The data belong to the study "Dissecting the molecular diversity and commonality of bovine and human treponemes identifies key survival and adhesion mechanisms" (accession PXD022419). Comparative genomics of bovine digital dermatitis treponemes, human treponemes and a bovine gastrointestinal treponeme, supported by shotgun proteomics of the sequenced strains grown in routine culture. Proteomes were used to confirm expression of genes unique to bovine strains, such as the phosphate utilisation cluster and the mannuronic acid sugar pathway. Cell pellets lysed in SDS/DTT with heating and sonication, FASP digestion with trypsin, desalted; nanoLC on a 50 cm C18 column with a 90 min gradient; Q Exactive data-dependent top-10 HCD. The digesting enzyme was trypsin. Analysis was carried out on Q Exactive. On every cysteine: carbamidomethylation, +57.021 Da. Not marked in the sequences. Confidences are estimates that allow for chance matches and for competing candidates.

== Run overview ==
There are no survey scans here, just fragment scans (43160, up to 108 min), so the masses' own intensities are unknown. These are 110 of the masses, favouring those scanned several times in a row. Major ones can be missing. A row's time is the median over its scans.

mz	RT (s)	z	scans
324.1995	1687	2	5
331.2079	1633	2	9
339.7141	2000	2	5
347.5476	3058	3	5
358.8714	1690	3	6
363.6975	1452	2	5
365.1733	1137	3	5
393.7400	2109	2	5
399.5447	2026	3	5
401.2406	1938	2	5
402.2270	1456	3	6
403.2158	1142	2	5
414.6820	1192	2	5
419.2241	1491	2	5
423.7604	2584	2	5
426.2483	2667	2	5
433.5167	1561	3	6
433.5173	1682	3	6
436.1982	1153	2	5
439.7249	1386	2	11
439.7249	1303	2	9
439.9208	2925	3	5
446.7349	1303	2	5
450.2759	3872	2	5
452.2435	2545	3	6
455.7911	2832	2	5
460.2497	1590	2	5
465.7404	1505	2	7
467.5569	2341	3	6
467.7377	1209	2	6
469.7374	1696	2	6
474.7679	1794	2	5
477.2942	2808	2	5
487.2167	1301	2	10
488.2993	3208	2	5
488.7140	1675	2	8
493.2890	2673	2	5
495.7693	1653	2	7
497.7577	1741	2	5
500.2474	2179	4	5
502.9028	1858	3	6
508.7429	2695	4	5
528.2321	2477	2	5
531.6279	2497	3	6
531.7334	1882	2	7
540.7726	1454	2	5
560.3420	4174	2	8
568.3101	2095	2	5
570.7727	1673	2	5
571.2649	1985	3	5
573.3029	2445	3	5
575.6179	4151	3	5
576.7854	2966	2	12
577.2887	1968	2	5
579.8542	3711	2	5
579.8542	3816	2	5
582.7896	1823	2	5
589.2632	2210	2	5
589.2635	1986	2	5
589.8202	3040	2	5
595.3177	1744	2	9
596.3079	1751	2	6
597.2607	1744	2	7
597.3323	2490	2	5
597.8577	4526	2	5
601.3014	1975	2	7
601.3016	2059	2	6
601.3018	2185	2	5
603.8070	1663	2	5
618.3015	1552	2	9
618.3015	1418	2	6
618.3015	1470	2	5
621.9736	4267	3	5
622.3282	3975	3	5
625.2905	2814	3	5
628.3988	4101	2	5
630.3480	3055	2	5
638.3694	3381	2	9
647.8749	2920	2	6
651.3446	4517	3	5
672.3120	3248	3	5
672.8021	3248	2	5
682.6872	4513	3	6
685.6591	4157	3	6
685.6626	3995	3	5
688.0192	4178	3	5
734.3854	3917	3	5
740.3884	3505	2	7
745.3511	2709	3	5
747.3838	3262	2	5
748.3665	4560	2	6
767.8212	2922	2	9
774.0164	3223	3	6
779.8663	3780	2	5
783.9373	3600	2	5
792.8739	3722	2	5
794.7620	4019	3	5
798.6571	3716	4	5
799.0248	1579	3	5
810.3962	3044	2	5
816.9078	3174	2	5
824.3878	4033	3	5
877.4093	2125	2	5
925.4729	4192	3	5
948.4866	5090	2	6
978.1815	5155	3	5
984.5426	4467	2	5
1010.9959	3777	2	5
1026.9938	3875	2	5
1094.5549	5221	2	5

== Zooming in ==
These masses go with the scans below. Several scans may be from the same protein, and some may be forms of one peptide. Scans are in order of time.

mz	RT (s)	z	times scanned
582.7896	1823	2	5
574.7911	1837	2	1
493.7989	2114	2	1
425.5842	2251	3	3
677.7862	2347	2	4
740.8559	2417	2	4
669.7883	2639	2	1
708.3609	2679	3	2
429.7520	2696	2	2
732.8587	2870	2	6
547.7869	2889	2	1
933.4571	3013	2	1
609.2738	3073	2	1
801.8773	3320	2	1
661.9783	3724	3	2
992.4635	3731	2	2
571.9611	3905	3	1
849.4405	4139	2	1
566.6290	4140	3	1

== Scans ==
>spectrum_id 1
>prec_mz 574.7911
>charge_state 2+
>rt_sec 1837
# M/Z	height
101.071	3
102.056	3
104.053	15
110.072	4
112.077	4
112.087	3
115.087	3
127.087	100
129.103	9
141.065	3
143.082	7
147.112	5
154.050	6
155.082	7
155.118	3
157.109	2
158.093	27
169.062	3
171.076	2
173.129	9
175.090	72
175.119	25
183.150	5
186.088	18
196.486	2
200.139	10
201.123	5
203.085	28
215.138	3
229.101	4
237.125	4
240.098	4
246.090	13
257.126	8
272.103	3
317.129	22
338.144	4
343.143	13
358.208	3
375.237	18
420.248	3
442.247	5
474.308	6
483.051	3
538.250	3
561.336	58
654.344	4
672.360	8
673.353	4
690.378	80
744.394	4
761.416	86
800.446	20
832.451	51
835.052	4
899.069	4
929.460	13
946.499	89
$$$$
Putative IDs: {"AMNAAESVSIR": "very high"}
Marked peaks: imm(E) (102.056), imm(M) (104.053), imm(R-NH3) (112.087), internal AA-CO (115.087), internal AA (143.082), y1-H2O (157.109), y1-NH3 (158.093), internal SI-CO (173.129), a2 (175.090), y1 (175.119), internal NA (186.088), internal SI (201.123), b2 (203.085), internal MN (246.090), internal NAA (257.126), b3 (317.129), y3-NH3 (358.208), y3 (375.237), y4 (474.308), y5 (561.336), y6-H2O (672.360), y6-NH3 (673.353), y6 (690.378), y7-NH3 (744.394), y7 (761.416), y8 (832.451), y9-NH3 (929.460), y9 (946.499)

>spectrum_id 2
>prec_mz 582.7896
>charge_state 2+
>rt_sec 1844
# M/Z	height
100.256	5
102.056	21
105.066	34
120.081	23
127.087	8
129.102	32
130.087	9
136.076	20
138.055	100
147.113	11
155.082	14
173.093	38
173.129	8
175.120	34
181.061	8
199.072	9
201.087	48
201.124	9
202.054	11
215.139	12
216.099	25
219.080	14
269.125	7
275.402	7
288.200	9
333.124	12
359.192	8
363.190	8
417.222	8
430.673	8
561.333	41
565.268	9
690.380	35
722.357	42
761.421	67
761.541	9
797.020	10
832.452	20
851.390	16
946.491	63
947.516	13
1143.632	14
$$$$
Compared with scan 1, the neutral mass is about 16.00 Da heavier. Shared peaks include that scan's y1, y5, y6, y7, y8 and y9. Shifted by that mass: scan 1's b2 to 219.080, b3 to 333.124.
Putative IDs: {"AM(ox)NAAESVSIR": "very high"}
Marked peaks: imm(E) (102.056), b2-CH4SO (155.082), y1 (175.120), b2 (219.080), b3-CH4SO (269.125), y2 (288.200), b3 (333.124), y5 (561.333), y6 (690.380), y7 (761.421), y8 (832.452), y9 (946.491)

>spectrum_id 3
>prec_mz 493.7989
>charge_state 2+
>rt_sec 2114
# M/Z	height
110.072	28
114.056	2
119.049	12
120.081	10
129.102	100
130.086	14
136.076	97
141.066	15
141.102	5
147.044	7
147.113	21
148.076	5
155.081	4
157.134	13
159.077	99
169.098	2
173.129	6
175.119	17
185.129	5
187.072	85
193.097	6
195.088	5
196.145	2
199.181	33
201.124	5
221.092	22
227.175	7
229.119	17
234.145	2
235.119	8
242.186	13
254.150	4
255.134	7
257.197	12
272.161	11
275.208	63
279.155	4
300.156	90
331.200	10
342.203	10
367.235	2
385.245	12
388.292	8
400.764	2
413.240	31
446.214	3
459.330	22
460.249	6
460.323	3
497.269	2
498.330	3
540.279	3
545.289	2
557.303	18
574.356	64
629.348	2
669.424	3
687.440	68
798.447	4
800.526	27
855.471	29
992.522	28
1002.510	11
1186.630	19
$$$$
Putative IDs: {"DALIDAIKK": "very high"}
Marked peaks: y1-H2O (129.102), y1-NH3 (130.086), y1 (147.113), internal AL-CO (157.134), a2 (159.077), internal AL (185.129), b2 (187.072), internal LI-CO (199.181), internal ID-CO (201.124), internal LI (227.175), internal ID (229.119), internal IK (242.186), y2-H2O (257.197), a3 (272.161), y2 (275.208), b3 (300.156), internal LID (342.203), a4 (385.245), y3 (388.292), y7 2+ (400.764), b4 (413.240), y4 (459.330), y5 (574.356), y6-H2O (669.424), y6 (687.440), y7 (800.526)
Further peaks fit a co-eluting peptide: YGAPPHGGIAPGLDR [z=3] - y1 (175.119), b2 (221.092), y4 (460.249), y5 (557.303), y8 (798.447), y9 (855.471), y10 (992.522), y12 (1186.630)

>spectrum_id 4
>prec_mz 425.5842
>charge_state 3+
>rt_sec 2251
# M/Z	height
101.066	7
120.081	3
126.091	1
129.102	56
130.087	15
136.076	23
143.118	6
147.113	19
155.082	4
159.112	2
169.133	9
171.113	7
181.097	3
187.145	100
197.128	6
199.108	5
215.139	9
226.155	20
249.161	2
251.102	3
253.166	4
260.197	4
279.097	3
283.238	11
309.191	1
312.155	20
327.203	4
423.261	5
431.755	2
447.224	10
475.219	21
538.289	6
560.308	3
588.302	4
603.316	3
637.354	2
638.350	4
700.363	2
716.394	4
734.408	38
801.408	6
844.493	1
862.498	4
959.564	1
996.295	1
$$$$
Putative IDs: {"TITPKPVDYIK": "very high"}
Marked peaks: y1-H2O (129.102), y1-NH3 (130.087), imm(Y) (136.076), y1 (147.113), internal TP-CO (171.113), internal TP-H2O (181.097), a2 (187.145), b2-H2O (197.128), internal TP (199.108), b2 (215.139), internal PK (226.155), internal DY-CO (251.102), y2 (260.197), internal DY (279.097), internal TPK-H2O (309.191), internal PVD (312.155), internal TPK (327.203), y3 (423.261), y7 2+ (431.755), internal PVDY (475.219), y4 (538.289), internal PVDYI (588.302), y5 (637.354), internal PKPVDY (700.363), y6-H2O (716.394), y6 (734.408), y7-H2O (844.493), y7 (862.498), y8 (959.564)

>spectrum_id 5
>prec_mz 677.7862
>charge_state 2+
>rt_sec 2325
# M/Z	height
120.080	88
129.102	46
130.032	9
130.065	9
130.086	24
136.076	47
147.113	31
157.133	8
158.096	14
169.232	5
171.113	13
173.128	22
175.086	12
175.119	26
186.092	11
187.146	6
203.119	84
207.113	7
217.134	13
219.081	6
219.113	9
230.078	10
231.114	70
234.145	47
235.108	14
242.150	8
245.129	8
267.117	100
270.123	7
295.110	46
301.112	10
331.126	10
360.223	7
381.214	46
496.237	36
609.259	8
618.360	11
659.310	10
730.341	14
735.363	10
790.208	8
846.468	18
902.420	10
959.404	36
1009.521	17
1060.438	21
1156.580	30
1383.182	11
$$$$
Putative IDs: {"M(ox)FTGGDAYDFSK": "very high"}
Marked peaks: imm(F) (120.080), y1-H2O (129.102), y1-NH3 (130.086), imm(Y) (136.076), y1 (147.113), internal AY-CO (207.113), internal GGD (230.078), b2-CH4SO (231.114), y2 (234.145), internal AY (235.108), a2 (267.117), b2 (295.110), internal GGDA (301.112), internal TGGD (331.126), y3 (381.214), y4 (496.237), y5 (659.310), y6 (730.341), y9 (959.404)

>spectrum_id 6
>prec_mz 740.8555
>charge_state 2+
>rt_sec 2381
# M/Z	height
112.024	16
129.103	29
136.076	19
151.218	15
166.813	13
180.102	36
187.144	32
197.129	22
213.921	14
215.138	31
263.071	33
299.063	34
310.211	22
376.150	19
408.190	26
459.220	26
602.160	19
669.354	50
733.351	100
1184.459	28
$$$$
Putative IDs: {"ITLM(ox)DGTPLDM(ox)NK": "high"}
Marked peaks: y1-H2O (129.103), a2 (187.144), b2-H2O (197.129), b2 (215.138), internal M(ox)D (263.071), b3-H2O (310.211), internal LM(ox)D (376.150), y3 (408.190), y4-CH4SO (459.220), y6-CH4SO (669.354), y6 (733.351)

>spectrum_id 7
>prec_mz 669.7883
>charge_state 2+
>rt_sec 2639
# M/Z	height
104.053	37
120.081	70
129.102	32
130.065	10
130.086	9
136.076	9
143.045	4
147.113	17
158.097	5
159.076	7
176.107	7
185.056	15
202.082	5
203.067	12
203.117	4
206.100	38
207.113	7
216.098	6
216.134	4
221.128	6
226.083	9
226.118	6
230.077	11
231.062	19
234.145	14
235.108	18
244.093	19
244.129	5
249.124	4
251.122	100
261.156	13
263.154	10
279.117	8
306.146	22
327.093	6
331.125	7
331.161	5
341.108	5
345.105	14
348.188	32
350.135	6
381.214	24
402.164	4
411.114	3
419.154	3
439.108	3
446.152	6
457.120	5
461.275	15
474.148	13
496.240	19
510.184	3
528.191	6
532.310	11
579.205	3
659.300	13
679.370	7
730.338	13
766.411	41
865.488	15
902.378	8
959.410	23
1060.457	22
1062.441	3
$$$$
Compared with scan 5, the neutral mass is about 16.00 Da lighter. Shared peaks include scan 5's y1, y2, y3, y4, y5, y6 and y9. Moved by the same mass: scan 5's b2 to 279.117.
Putative IDs: {"MFTGGDAYDFSK": "very high"}
Marked peaks: imm(M) (104.053), imm(F) (120.081), y1-H2O (129.102), y1-NH3 (130.086), imm(Y) (136.076), y1 (147.113), internal TG (159.076), internal AY-CO (207.113), internal TGG (216.098), y2-H2O (216.134), internal FT-CO (221.128), internal GGD (230.077), y2 (234.145), internal AY (235.108), internal GDA (244.093), internal FT (249.124), a2 (251.122), b2 (279.117), internal FTG (306.146), internal TGGD (331.125), internal DAY (350.135), y3 (381.214), y4 (496.240), y5 (659.300), y6 (730.338), y8 (902.378), y9 (959.410), y10 (1060.457)

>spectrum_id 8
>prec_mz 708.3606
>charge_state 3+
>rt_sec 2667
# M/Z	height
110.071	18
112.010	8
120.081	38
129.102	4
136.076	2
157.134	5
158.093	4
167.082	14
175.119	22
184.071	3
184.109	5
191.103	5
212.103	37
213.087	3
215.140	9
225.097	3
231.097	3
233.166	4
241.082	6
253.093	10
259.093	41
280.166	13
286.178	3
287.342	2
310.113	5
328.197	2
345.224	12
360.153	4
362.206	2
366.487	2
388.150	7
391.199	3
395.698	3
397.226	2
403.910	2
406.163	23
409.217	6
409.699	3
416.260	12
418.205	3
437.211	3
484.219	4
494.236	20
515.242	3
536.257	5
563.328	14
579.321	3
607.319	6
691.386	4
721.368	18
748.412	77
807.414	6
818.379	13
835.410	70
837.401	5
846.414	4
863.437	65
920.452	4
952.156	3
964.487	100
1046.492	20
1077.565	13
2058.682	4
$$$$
Putative IDs: {"AIDHGINNPNITDGQFAGLR": "very high"}
Marked peaks: imm(H) (110.071), imm(F) (120.081), a2 (157.134), y1-NH3 (158.093), y1 (175.119), internal NP-CO (184.109), internal NP (212.103), internal IT (215.140), internal DH-CO (225.097), internal DH (253.093), internal DHG (310.113), y3-NH3 (328.197), y3 (345.224), a4 (409.217), b8-NH3 2+ (409.699), y4 (416.260), b8 2+ (418.205), b4 (437.211), b5 (494.236), b10-NH3 2+ (515.242), y5 (563.328), a6 (579.321), b6 (607.319), y6 (691.386), b7 (721.368), y7 (748.412), a8 (807.414), b8-NH3 (818.379), b8 (835.410), y8-NH3 (846.414), y8 (863.437), y9 (964.487), b10 (1046.492), y10 (1077.565)

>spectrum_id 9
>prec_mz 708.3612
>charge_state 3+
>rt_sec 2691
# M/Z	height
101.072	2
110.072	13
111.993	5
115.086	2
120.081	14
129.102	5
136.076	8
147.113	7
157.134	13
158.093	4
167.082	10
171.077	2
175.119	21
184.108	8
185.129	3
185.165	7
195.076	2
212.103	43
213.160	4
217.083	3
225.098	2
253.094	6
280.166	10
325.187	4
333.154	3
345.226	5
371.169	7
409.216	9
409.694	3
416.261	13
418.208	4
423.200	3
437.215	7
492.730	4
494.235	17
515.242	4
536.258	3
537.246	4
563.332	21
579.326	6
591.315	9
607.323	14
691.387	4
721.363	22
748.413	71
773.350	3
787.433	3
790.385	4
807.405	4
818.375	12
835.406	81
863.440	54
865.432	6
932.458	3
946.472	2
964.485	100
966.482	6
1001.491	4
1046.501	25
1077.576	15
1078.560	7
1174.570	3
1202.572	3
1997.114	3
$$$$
The same precursor as scan 8 and at about the same time. Recurring here: scan 8's y3, y4, y5, y6, y7, y8, y9 and y10.
Putative IDs: {"AIDHGINNPNITDGQFAGLR": "very high"}
Marked peaks: imm(Q) (101.072), imm(H) (110.072), imm(F) (120.081), a2 (157.134), y1-NH3 (158.093), y1 (175.119), internal NP-CO (184.108), b2 (185.129), internal NP (212.103), internal TD (217.083), internal DH-CO (225.098), internal DH (253.094), internal PNI (325.187), internal GQF (333.154), y3 (345.226), b8-NH3 2+ (409.694), y4 (416.261), b8 2+ (418.208), internal IDHG (423.200), b4 (437.215), b5 (494.235), b10-NH3 2+ (515.242), y5 (563.332), a6 (579.326), b6 (607.323), y6 (691.387), b7 (721.363), y7 (748.413), b8-NH3 (818.375), b8 (835.406), y8 (863.440), b9 (932.458), y9-H2O (946.472), y9 (964.485), b10 (1046.501), y10 (1077.576)

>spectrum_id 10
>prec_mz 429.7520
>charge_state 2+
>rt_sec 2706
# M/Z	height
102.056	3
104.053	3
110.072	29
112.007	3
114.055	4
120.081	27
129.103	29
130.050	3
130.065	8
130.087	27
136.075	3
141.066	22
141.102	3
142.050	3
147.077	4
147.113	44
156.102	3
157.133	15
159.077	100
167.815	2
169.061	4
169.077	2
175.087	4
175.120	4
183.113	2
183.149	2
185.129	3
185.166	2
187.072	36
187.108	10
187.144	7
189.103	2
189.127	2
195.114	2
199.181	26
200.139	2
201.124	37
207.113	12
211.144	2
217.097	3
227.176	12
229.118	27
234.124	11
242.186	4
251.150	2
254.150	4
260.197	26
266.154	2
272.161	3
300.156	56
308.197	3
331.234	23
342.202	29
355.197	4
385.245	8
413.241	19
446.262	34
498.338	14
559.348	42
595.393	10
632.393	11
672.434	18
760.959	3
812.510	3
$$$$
Against scan 3, this peptide measures about 128.09 Da lighter. Shared peaks include scan 3's b2, b3, b4 and y1. Shifted by that mass: scan 3's y3 to 260.197 (y2 here), y4 to 331.234 (y3 here), y5 to 446.262 (y4 here), y6 to 559.348 (y5 here), y7 to 672.434 (y6 here).
Putative IDs: {"DALIDAIK": "very high"}
Marked peaks: y1-H2O (129.103), y1-NH3 (130.087), y1 (147.113), internal AL-CO (157.133), a2 (159.077), b2-H2O (169.061), internal AL (185.129), b2 (187.072), internal LI-CO (199.181), internal ID-CO (201.124), internal LI (227.176), internal ID (229.118), y2-H2O (242.186), y2 (260.197), a3 (272.161), b3 (300.156), y3 (331.234), internal LID (342.202), a4 (385.245), b4 (413.241), y4 (446.262), y5 (559.348), y6 (672.434)

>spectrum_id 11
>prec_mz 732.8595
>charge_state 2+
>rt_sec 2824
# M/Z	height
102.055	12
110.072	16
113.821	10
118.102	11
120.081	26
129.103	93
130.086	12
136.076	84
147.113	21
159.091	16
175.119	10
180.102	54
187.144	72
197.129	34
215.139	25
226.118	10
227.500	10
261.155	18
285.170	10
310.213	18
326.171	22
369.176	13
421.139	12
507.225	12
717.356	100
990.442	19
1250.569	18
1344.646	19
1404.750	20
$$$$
Putative IDs: {"ITLM(ox)DGTPLDMNK": "very high"}
Marked peaks: y1-H2O (129.103), y1-NH3 (130.086), y1 (147.113), a2 (187.144), b2-H2O (197.129), b2 (215.139), y2 (261.155), b3-H2O (310.213), internal PLD (326.171), internal M(ox)DGT (421.139), y4 (507.225), y6 (717.356), y9 (990.442), y11 (1250.569)

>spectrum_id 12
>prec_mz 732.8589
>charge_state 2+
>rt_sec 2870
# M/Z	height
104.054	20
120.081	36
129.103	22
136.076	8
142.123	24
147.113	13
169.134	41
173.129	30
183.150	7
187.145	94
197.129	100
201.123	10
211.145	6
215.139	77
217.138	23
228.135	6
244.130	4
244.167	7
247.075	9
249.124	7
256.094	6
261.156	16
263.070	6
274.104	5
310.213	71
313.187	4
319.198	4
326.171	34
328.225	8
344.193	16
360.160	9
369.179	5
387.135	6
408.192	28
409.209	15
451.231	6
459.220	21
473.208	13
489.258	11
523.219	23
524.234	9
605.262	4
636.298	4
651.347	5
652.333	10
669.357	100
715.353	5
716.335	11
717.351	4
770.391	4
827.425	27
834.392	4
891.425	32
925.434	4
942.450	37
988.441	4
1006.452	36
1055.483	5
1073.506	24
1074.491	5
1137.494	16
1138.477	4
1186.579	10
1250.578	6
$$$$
The same precursor as scan 11. A modification may sit on another residue here, which would move the fragments between the two sites. Shared peaks include scan 11's b2, y1, y2 and y11.
Putative IDs: {"ITLMDGTPLDM(ox)NK": "very high"}
Marked peaks: imm(M) (104.054), y1-H2O (129.103), y1 (147.113), internal PL-CO (183.150), a2 (187.145), b2-H2O (197.129), internal PL (211.145), b2 (215.139), y2-NH3 (244.130), internal MD (247.075), internal DGT-H2O (256.094), y2 (261.156), internal DM(ox) (263.070), internal DGT (274.104), b3-H2O (310.213), internal PLD (326.171), b3 (328.225), y3-CH4SO (344.193), internal LMD (360.160), y3 (408.192), y4-CH4SO (459.220), internal PLDM(ox) (473.208), y4 (523.219), y5 (636.298), y6-CH4SO (669.357), y6-NH3 (716.335), y8-CH4SO (827.425), y8 (891.425), y9-CH4SO (942.450), y9-H2O (988.441), y9 (1006.452), y10 (1137.494), y11-CH4SO (1186.579), y11 (1250.578)

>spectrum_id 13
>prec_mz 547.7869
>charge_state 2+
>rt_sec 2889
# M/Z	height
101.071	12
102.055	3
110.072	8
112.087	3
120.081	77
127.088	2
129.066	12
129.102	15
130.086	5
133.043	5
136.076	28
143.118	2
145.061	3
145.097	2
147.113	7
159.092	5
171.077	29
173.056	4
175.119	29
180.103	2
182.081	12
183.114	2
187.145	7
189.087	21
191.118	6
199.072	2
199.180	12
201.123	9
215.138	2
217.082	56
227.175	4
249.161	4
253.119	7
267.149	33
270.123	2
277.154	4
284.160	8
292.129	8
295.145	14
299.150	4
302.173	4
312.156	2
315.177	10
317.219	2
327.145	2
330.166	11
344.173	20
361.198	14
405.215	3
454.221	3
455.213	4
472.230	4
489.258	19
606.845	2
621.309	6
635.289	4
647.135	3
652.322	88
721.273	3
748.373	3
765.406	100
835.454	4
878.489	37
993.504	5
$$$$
Putative IDs: {"TDILYQWR": "very high"}
Marked peaks: imm(Q) (101.071), imm(R-NH3) (112.087), imm(Y) (136.076), imm(W) (159.092), y1 (175.119), a2 (189.087), b2-H2O (199.072), internal IL-CO (199.180), b2 (217.082), internal IL (227.175), internal LY-CO (249.161), internal LY (277.154), internal YQ (292.129), a3 (302.173), b3-H2O (312.156), b3 (330.166), y2-NH3 (344.173), y2 (361.198), internal LYQ (405.215), y3-NH3 (472.230), y3 (489.258), y4-NH3 (635.289), y4 (652.322), y5-NH3 (748.373), y5 (765.406), y6 (878.489)

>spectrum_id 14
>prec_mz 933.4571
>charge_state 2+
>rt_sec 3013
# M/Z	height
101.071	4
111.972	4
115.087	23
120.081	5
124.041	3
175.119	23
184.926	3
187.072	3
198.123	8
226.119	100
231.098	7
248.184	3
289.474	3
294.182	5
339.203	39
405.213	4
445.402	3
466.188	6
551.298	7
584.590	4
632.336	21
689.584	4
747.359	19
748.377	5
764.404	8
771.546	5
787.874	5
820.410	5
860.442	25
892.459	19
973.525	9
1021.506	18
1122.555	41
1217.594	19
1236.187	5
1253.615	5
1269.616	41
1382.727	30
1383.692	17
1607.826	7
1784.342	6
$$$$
Putative IDs: {"EEPQLFTEQNVQTFR": "very high"}
Marked peaks: imm(Q) (101.071), imm(F) (120.081), y1 (175.119), internal PQ-CO (198.123), internal PQ (226.119), a2 (231.098), internal PQL (339.203), b4-H2O (466.188), y4 (551.298), y12-NH3 2+ (747.359), y6 (764.404), y7 (892.459), y8 (1021.506), y9 (1122.555), y10 (1269.616), y11 (1382.727), y13 (1607.826)

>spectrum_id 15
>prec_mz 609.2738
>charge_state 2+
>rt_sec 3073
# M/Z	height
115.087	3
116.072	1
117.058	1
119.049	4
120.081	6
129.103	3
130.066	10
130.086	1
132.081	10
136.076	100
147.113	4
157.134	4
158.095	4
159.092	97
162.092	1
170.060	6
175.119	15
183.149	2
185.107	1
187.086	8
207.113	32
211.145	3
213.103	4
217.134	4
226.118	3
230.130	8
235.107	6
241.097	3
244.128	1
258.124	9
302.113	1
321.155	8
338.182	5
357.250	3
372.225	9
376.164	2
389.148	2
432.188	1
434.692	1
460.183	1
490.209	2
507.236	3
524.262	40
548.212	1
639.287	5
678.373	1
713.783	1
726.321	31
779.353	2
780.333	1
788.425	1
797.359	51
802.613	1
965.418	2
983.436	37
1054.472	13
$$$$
Putative IDs: {"YAWASDWYR": "very high"}
Marked peaks: imm(Y) (136.076), y1-NH3 (158.095), imm(W) (159.092), y1 (175.119), a2 (207.113), internal AW-CO (230.130), b2 (235.107), internal AW (258.124), internal DW (302.113), y2-NH3 (321.155), y2 (338.182), internal SDW (389.148), internal WASD (460.183), y3-NH3 (507.236), y3 (524.262), y4 (639.287), y5 (726.321), y6-H2O (779.353), y6-NH3 (780.333), y6 (797.359), y7-H2O (965.418), y7 (983.436), y8 (1054.472)

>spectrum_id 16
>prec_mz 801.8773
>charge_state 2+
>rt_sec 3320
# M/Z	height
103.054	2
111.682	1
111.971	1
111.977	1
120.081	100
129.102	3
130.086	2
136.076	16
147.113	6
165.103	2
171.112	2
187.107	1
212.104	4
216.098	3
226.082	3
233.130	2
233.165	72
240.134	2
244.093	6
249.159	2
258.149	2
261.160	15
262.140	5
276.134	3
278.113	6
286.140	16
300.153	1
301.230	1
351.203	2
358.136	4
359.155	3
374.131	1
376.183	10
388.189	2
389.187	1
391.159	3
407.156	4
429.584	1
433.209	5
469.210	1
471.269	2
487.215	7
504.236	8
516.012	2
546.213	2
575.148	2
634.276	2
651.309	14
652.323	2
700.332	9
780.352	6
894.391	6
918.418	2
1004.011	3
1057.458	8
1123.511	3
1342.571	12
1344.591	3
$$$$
Putative IDs: {"FIGDLYNEFQNDK": "very high"}
Marked peaks: imm(F) (120.081), y1-H2O (129.102), y1-NH3 (130.086), imm(Y) (136.076), y1 (147.113), internal IG (171.112), internal NE-CO (216.098), internal NE-H2O (226.082), a2 (233.165), internal NE (244.093), b2 (261.160), y2 (262.140), internal FQ (276.134), internal YN (278.113), internal IGD (286.140), internal QND (358.136), y3-NH3 (359.155), y3 (376.183), internal NEF (391.159), internal YNE (407.156), b4 (433.209), y4-NH3 (487.215), y4 (504.236), y5 (651.309), y6 (780.352), y7 (894.391), y8 (1057.458)

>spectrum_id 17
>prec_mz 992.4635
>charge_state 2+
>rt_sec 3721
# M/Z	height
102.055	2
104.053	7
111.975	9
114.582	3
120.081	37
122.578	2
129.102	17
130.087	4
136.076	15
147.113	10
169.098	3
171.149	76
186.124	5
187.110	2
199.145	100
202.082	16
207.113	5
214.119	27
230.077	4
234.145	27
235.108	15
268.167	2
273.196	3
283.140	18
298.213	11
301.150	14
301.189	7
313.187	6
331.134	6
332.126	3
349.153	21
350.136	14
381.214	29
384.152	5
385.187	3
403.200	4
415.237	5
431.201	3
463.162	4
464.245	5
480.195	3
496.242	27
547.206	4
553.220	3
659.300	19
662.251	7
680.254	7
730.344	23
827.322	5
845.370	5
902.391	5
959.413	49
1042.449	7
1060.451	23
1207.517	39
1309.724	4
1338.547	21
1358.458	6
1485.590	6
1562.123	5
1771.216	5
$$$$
Against scan 7, this peptide measures about 645.35 Da heavier. Shared peaks include that scan's y2, y3, y4, y5, y6, y8, y9 and y10.
Putative IDs: {"VVVNSFMFTGGDAYDFSK": "very high"}
Marked peaks: imm(M) (104.053), imm(F) (120.081), y1-H2O (129.102), y1-NH3 (130.087), imm(Y) (136.076), y1 (147.113), a2 (171.149), internal VN-CO (186.124), b2 (199.145), internal NS (202.082), internal SF-CO (207.113), internal VN (214.119), internal GGD (230.077), y2 (234.145), internal SF (235.108), internal VNS-H2O (283.140), b3 (298.213), internal VNS (301.150), internal VVN (313.187), internal NSF (349.153), internal DAY (350.136), y3 (381.214), internal NSFM (480.195), y4 (496.242), y5 (659.300), y6 (730.344), y7 (845.370), y8 (902.391), y9 (959.413), y10-H2O (1042.449), y10 (1060.451), y11 (1207.517)

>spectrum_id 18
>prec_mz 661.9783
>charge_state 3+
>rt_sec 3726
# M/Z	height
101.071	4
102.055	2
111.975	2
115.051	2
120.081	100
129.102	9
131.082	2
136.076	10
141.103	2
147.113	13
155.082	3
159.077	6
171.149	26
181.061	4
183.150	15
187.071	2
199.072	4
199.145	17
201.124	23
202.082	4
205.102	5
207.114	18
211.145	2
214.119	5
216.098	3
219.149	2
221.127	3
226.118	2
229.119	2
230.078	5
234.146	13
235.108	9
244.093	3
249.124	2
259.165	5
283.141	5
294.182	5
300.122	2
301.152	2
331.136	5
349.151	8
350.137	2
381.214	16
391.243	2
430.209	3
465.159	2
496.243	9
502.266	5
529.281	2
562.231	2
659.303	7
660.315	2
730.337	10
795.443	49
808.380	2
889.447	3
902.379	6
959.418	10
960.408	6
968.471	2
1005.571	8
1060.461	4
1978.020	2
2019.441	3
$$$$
Same neutral mass as scan 17, in a different charge state and at about the same time. Shared peaks include scan 17's y2, y3, y4, y5, y6, y8, y9 and y10.
Putative IDs: {"VVVNSFMFTGGDAYDFSK": "very high"}
Marked peaks: internal GG (115.051), imm(F) (120.081), y1-H2O (129.102), internal TG-CO (131.082), imm(Y) (136.076), y1 (147.113), internal TG (159.077), a2 (171.149), internal DA (187.071), b2 (199.145), internal NS (202.082), internal SF-CO (207.114), internal VN (214.119), internal TGG (216.098), internal FT-CO (221.127), internal GGD (230.078), y2 (234.146), internal SF (235.108), internal GDA (244.093), internal FT (249.124), internal VNS-H2O (283.141), internal VNS (301.152), internal NSF (349.151), internal DAY (350.137), y3 (381.214), internal DAYD (465.159), y4 (496.243), y5 (659.303), y6 (730.337), y8 (902.379), y9 (959.418), y10 (1060.461)

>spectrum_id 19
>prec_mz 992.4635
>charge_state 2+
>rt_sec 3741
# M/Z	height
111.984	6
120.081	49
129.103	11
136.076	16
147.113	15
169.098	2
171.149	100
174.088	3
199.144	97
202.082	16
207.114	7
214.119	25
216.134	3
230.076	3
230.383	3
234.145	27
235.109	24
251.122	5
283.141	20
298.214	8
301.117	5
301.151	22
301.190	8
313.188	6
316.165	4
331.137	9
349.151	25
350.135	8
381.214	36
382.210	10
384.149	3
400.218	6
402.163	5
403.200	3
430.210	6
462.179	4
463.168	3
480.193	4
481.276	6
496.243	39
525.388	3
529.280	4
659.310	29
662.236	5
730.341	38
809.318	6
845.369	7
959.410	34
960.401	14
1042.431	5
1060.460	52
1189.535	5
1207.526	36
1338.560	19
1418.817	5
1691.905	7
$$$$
Same precursor as scan 17 and at about the same time. The peaks in common include that scan's y3, y4, y5, y6, y7, y9, y10 and y11.
Putative IDs: {"VVVNSFMFTGGDAYDFSK": "very high"}
Marked peaks: imm(F) (120.081), y1-H2O (129.103), imm(Y) (136.076), y1 (147.113), a2 (171.149), internal NS-CO (174.088), b2 (199.144), internal NS (202.082), internal SF-CO (207.114), internal VN (214.119), y2-H2O (216.134), internal GGD (230.076), y2 (234.145), internal SF (235.109), internal VNS-H2O (283.141), b3 (298.214), internal VNS (301.151), internal VVN (313.188), internal NSF (349.151), internal DAY (350.135), y3 (381.214), internal VVNS (400.218), internal NSFM (480.193), b5-H2O (481.276), y4 (496.243), y5 (659.310), y6 (730.341), y7 (845.369), y9 (959.410), y10 (1060.460), y11 (1207.526), y12 (1338.560)

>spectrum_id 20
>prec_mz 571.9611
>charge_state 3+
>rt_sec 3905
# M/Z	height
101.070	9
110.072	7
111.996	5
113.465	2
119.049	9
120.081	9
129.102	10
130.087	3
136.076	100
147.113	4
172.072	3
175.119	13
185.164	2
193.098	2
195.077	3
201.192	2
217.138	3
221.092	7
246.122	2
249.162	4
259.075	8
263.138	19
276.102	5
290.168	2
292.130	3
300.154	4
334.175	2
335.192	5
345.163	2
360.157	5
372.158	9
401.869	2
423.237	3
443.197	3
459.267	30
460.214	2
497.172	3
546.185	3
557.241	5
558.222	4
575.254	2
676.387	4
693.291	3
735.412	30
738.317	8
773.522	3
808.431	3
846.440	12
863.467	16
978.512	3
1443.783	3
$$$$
Putative IDs: {"QM(ox)IADYIQYLGNLR": "very high"}
Marked peaks: a1 (101.070), imm(Y) (136.076), internal GN (172.072), y1 (175.119), b2-NH3 (259.075), b2 (276.102), internal QY (292.130), internal IAD (300.154), internal YLG (334.175), b3-NH3 (372.158), b4-NH3 (443.197), y4 (459.267), b4 (460.214), b5-H2O (557.241), b5-NH3 (558.222), b5 (575.254), y6 (735.412), b6 (738.317), y7-NH3 (846.440), y7 (863.467)

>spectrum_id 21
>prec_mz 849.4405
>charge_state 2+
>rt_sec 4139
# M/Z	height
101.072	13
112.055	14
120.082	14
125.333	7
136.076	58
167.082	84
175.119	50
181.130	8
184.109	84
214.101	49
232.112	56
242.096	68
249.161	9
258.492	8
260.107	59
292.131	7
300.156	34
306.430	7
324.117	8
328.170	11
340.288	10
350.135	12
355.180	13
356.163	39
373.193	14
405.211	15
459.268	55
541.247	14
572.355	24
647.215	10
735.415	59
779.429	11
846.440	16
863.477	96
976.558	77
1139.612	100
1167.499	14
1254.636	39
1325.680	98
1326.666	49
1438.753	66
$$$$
Against scan 20, the neutral mass is about 16.00 Da lighter. The peaks in common include scan 20's y1, y4, y6 and y7. Moved by the same mass: scan 20's b2 to 260.107.
Putative IDs: {"QMIADYIQYLGNLR": "very high"}
Marked peaks: a1 (101.072), imm(Y) (136.076), y1 (175.119), a2 (232.112), b2-H2O (242.096), b2 (260.107), internal QY (292.131), internal IAD (300.156), internal ADY (350.135), b3-H2O (355.180), b3-NH3 (356.163), b3 (373.193), internal YIQ (405.211), y4 (459.268), b5-H2O (541.247), y5 (572.355), y6 (735.415), y7-NH3 (846.440), y7 (863.477), y8 (976.558), y9 (1139.612), y10 (1254.636), y11 (1325.680), y12 (1438.753)

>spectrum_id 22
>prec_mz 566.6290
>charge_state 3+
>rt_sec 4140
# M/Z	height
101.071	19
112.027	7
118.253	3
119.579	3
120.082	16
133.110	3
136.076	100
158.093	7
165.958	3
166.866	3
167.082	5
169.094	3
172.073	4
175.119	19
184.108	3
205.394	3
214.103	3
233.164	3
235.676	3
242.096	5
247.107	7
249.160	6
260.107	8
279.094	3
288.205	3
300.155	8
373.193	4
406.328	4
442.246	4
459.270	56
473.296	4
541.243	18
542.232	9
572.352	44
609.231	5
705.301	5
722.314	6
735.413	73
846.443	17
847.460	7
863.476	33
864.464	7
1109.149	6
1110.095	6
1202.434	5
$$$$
Same neutral mass as scan 21, in a different charge state and at about the same time. Recurring here: that scan's b2, b3, y1, y4, y5, y6 and y7.
Putative IDs: {"QMIADYIQYLGNLR": "very high"}
Marked peaks: a1 (101.071), imm(Y) (136.076), y1-NH3 (158.093), internal GN (172.073), y1 (175.119), b2-H2O (242.096), b2 (260.107), y2 (288.205), internal IAD (300.155), b3 (373.193), y4-NH3 (442.246), y4 (459.270), b5-H2O (541.243), b5-NH3 (542.232), y5 (572.352), b6-NH3 (705.301), b6 (722.314), y6 (735.413), y7-NH3 (846.443), y7 (863.476)

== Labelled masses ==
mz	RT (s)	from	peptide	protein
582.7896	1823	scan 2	AM(ox)NAAESVSIR	5'-nucleotidase (S6A2R0)
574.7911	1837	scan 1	AMNAAESVSIR	5'-nucleotidase (S6A2R0)
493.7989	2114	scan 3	DALIDAIKK	5'-nucleotidase (S6A2R0)
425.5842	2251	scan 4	TITPKPVDYIK	5'-nucleotidase (S6A2R0)
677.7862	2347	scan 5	M(ox)FTGGDAYDFSK	5'-nucleotidase (S6A2R0)
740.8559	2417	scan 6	ITLM(ox)DGTPLDM(ox)NK	5'-nucleotidase (S6A2R0)
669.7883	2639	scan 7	MFTGGDAYDFSK	5'-nucleotidase (S6A2R0)
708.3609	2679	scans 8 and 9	AIDHGINNPNITDGQFAGLR	5'-nucleotidase (S6A2R0)
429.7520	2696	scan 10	DALIDAIK	5'-nucleotidase (S6A2R0)
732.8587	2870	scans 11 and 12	ITLMDGTPLDM(ox)NK	5'-nucleotidase (S6A2R0)
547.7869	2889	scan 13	TDILYQWR	nrdF
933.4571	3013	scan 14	EEPQLFTEQNVQTFR	nrdF
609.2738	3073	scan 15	YAWASDWYR	nrdF
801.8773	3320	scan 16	FIGDLYNEFQNDK	nrdF
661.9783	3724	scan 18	VVVNSFMFTGGDAYDFSK	5'-nucleotidase (S6A2R0)
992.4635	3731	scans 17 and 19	VVVNSFMFTGGDAYDFSK	5'-nucleotidase (S6A2R0)
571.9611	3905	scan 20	QM(ox)IADYIQYLGNLR	nrdF
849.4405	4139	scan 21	QMIADYIQYLGNLR	nrdF
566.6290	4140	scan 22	QMIADYIQYLGNLR	nrdF

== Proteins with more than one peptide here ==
- Scans 1, 2, 3, 4, 5, 6, 7, 8, 9, 10, 11, 12, 17, 18 and 19: 8 peptides of 5'-nucleotidase (TPE_0395, S6A2R0, Treponema pedis). These scans cover residues 465-484, 500-512, 516-553 and 556-566 of its 570 residues.
- Scans 13, 14, 15, 16, 20, 21 and 22: 5 peptides of Ribonucleoside-diphosphate reductase subunit beta (nrdF, S6A821, Treponema pedis). These scans cover residues 43-51, 145-152, 163-175, 242-256 and 284-297 of its 351 residues.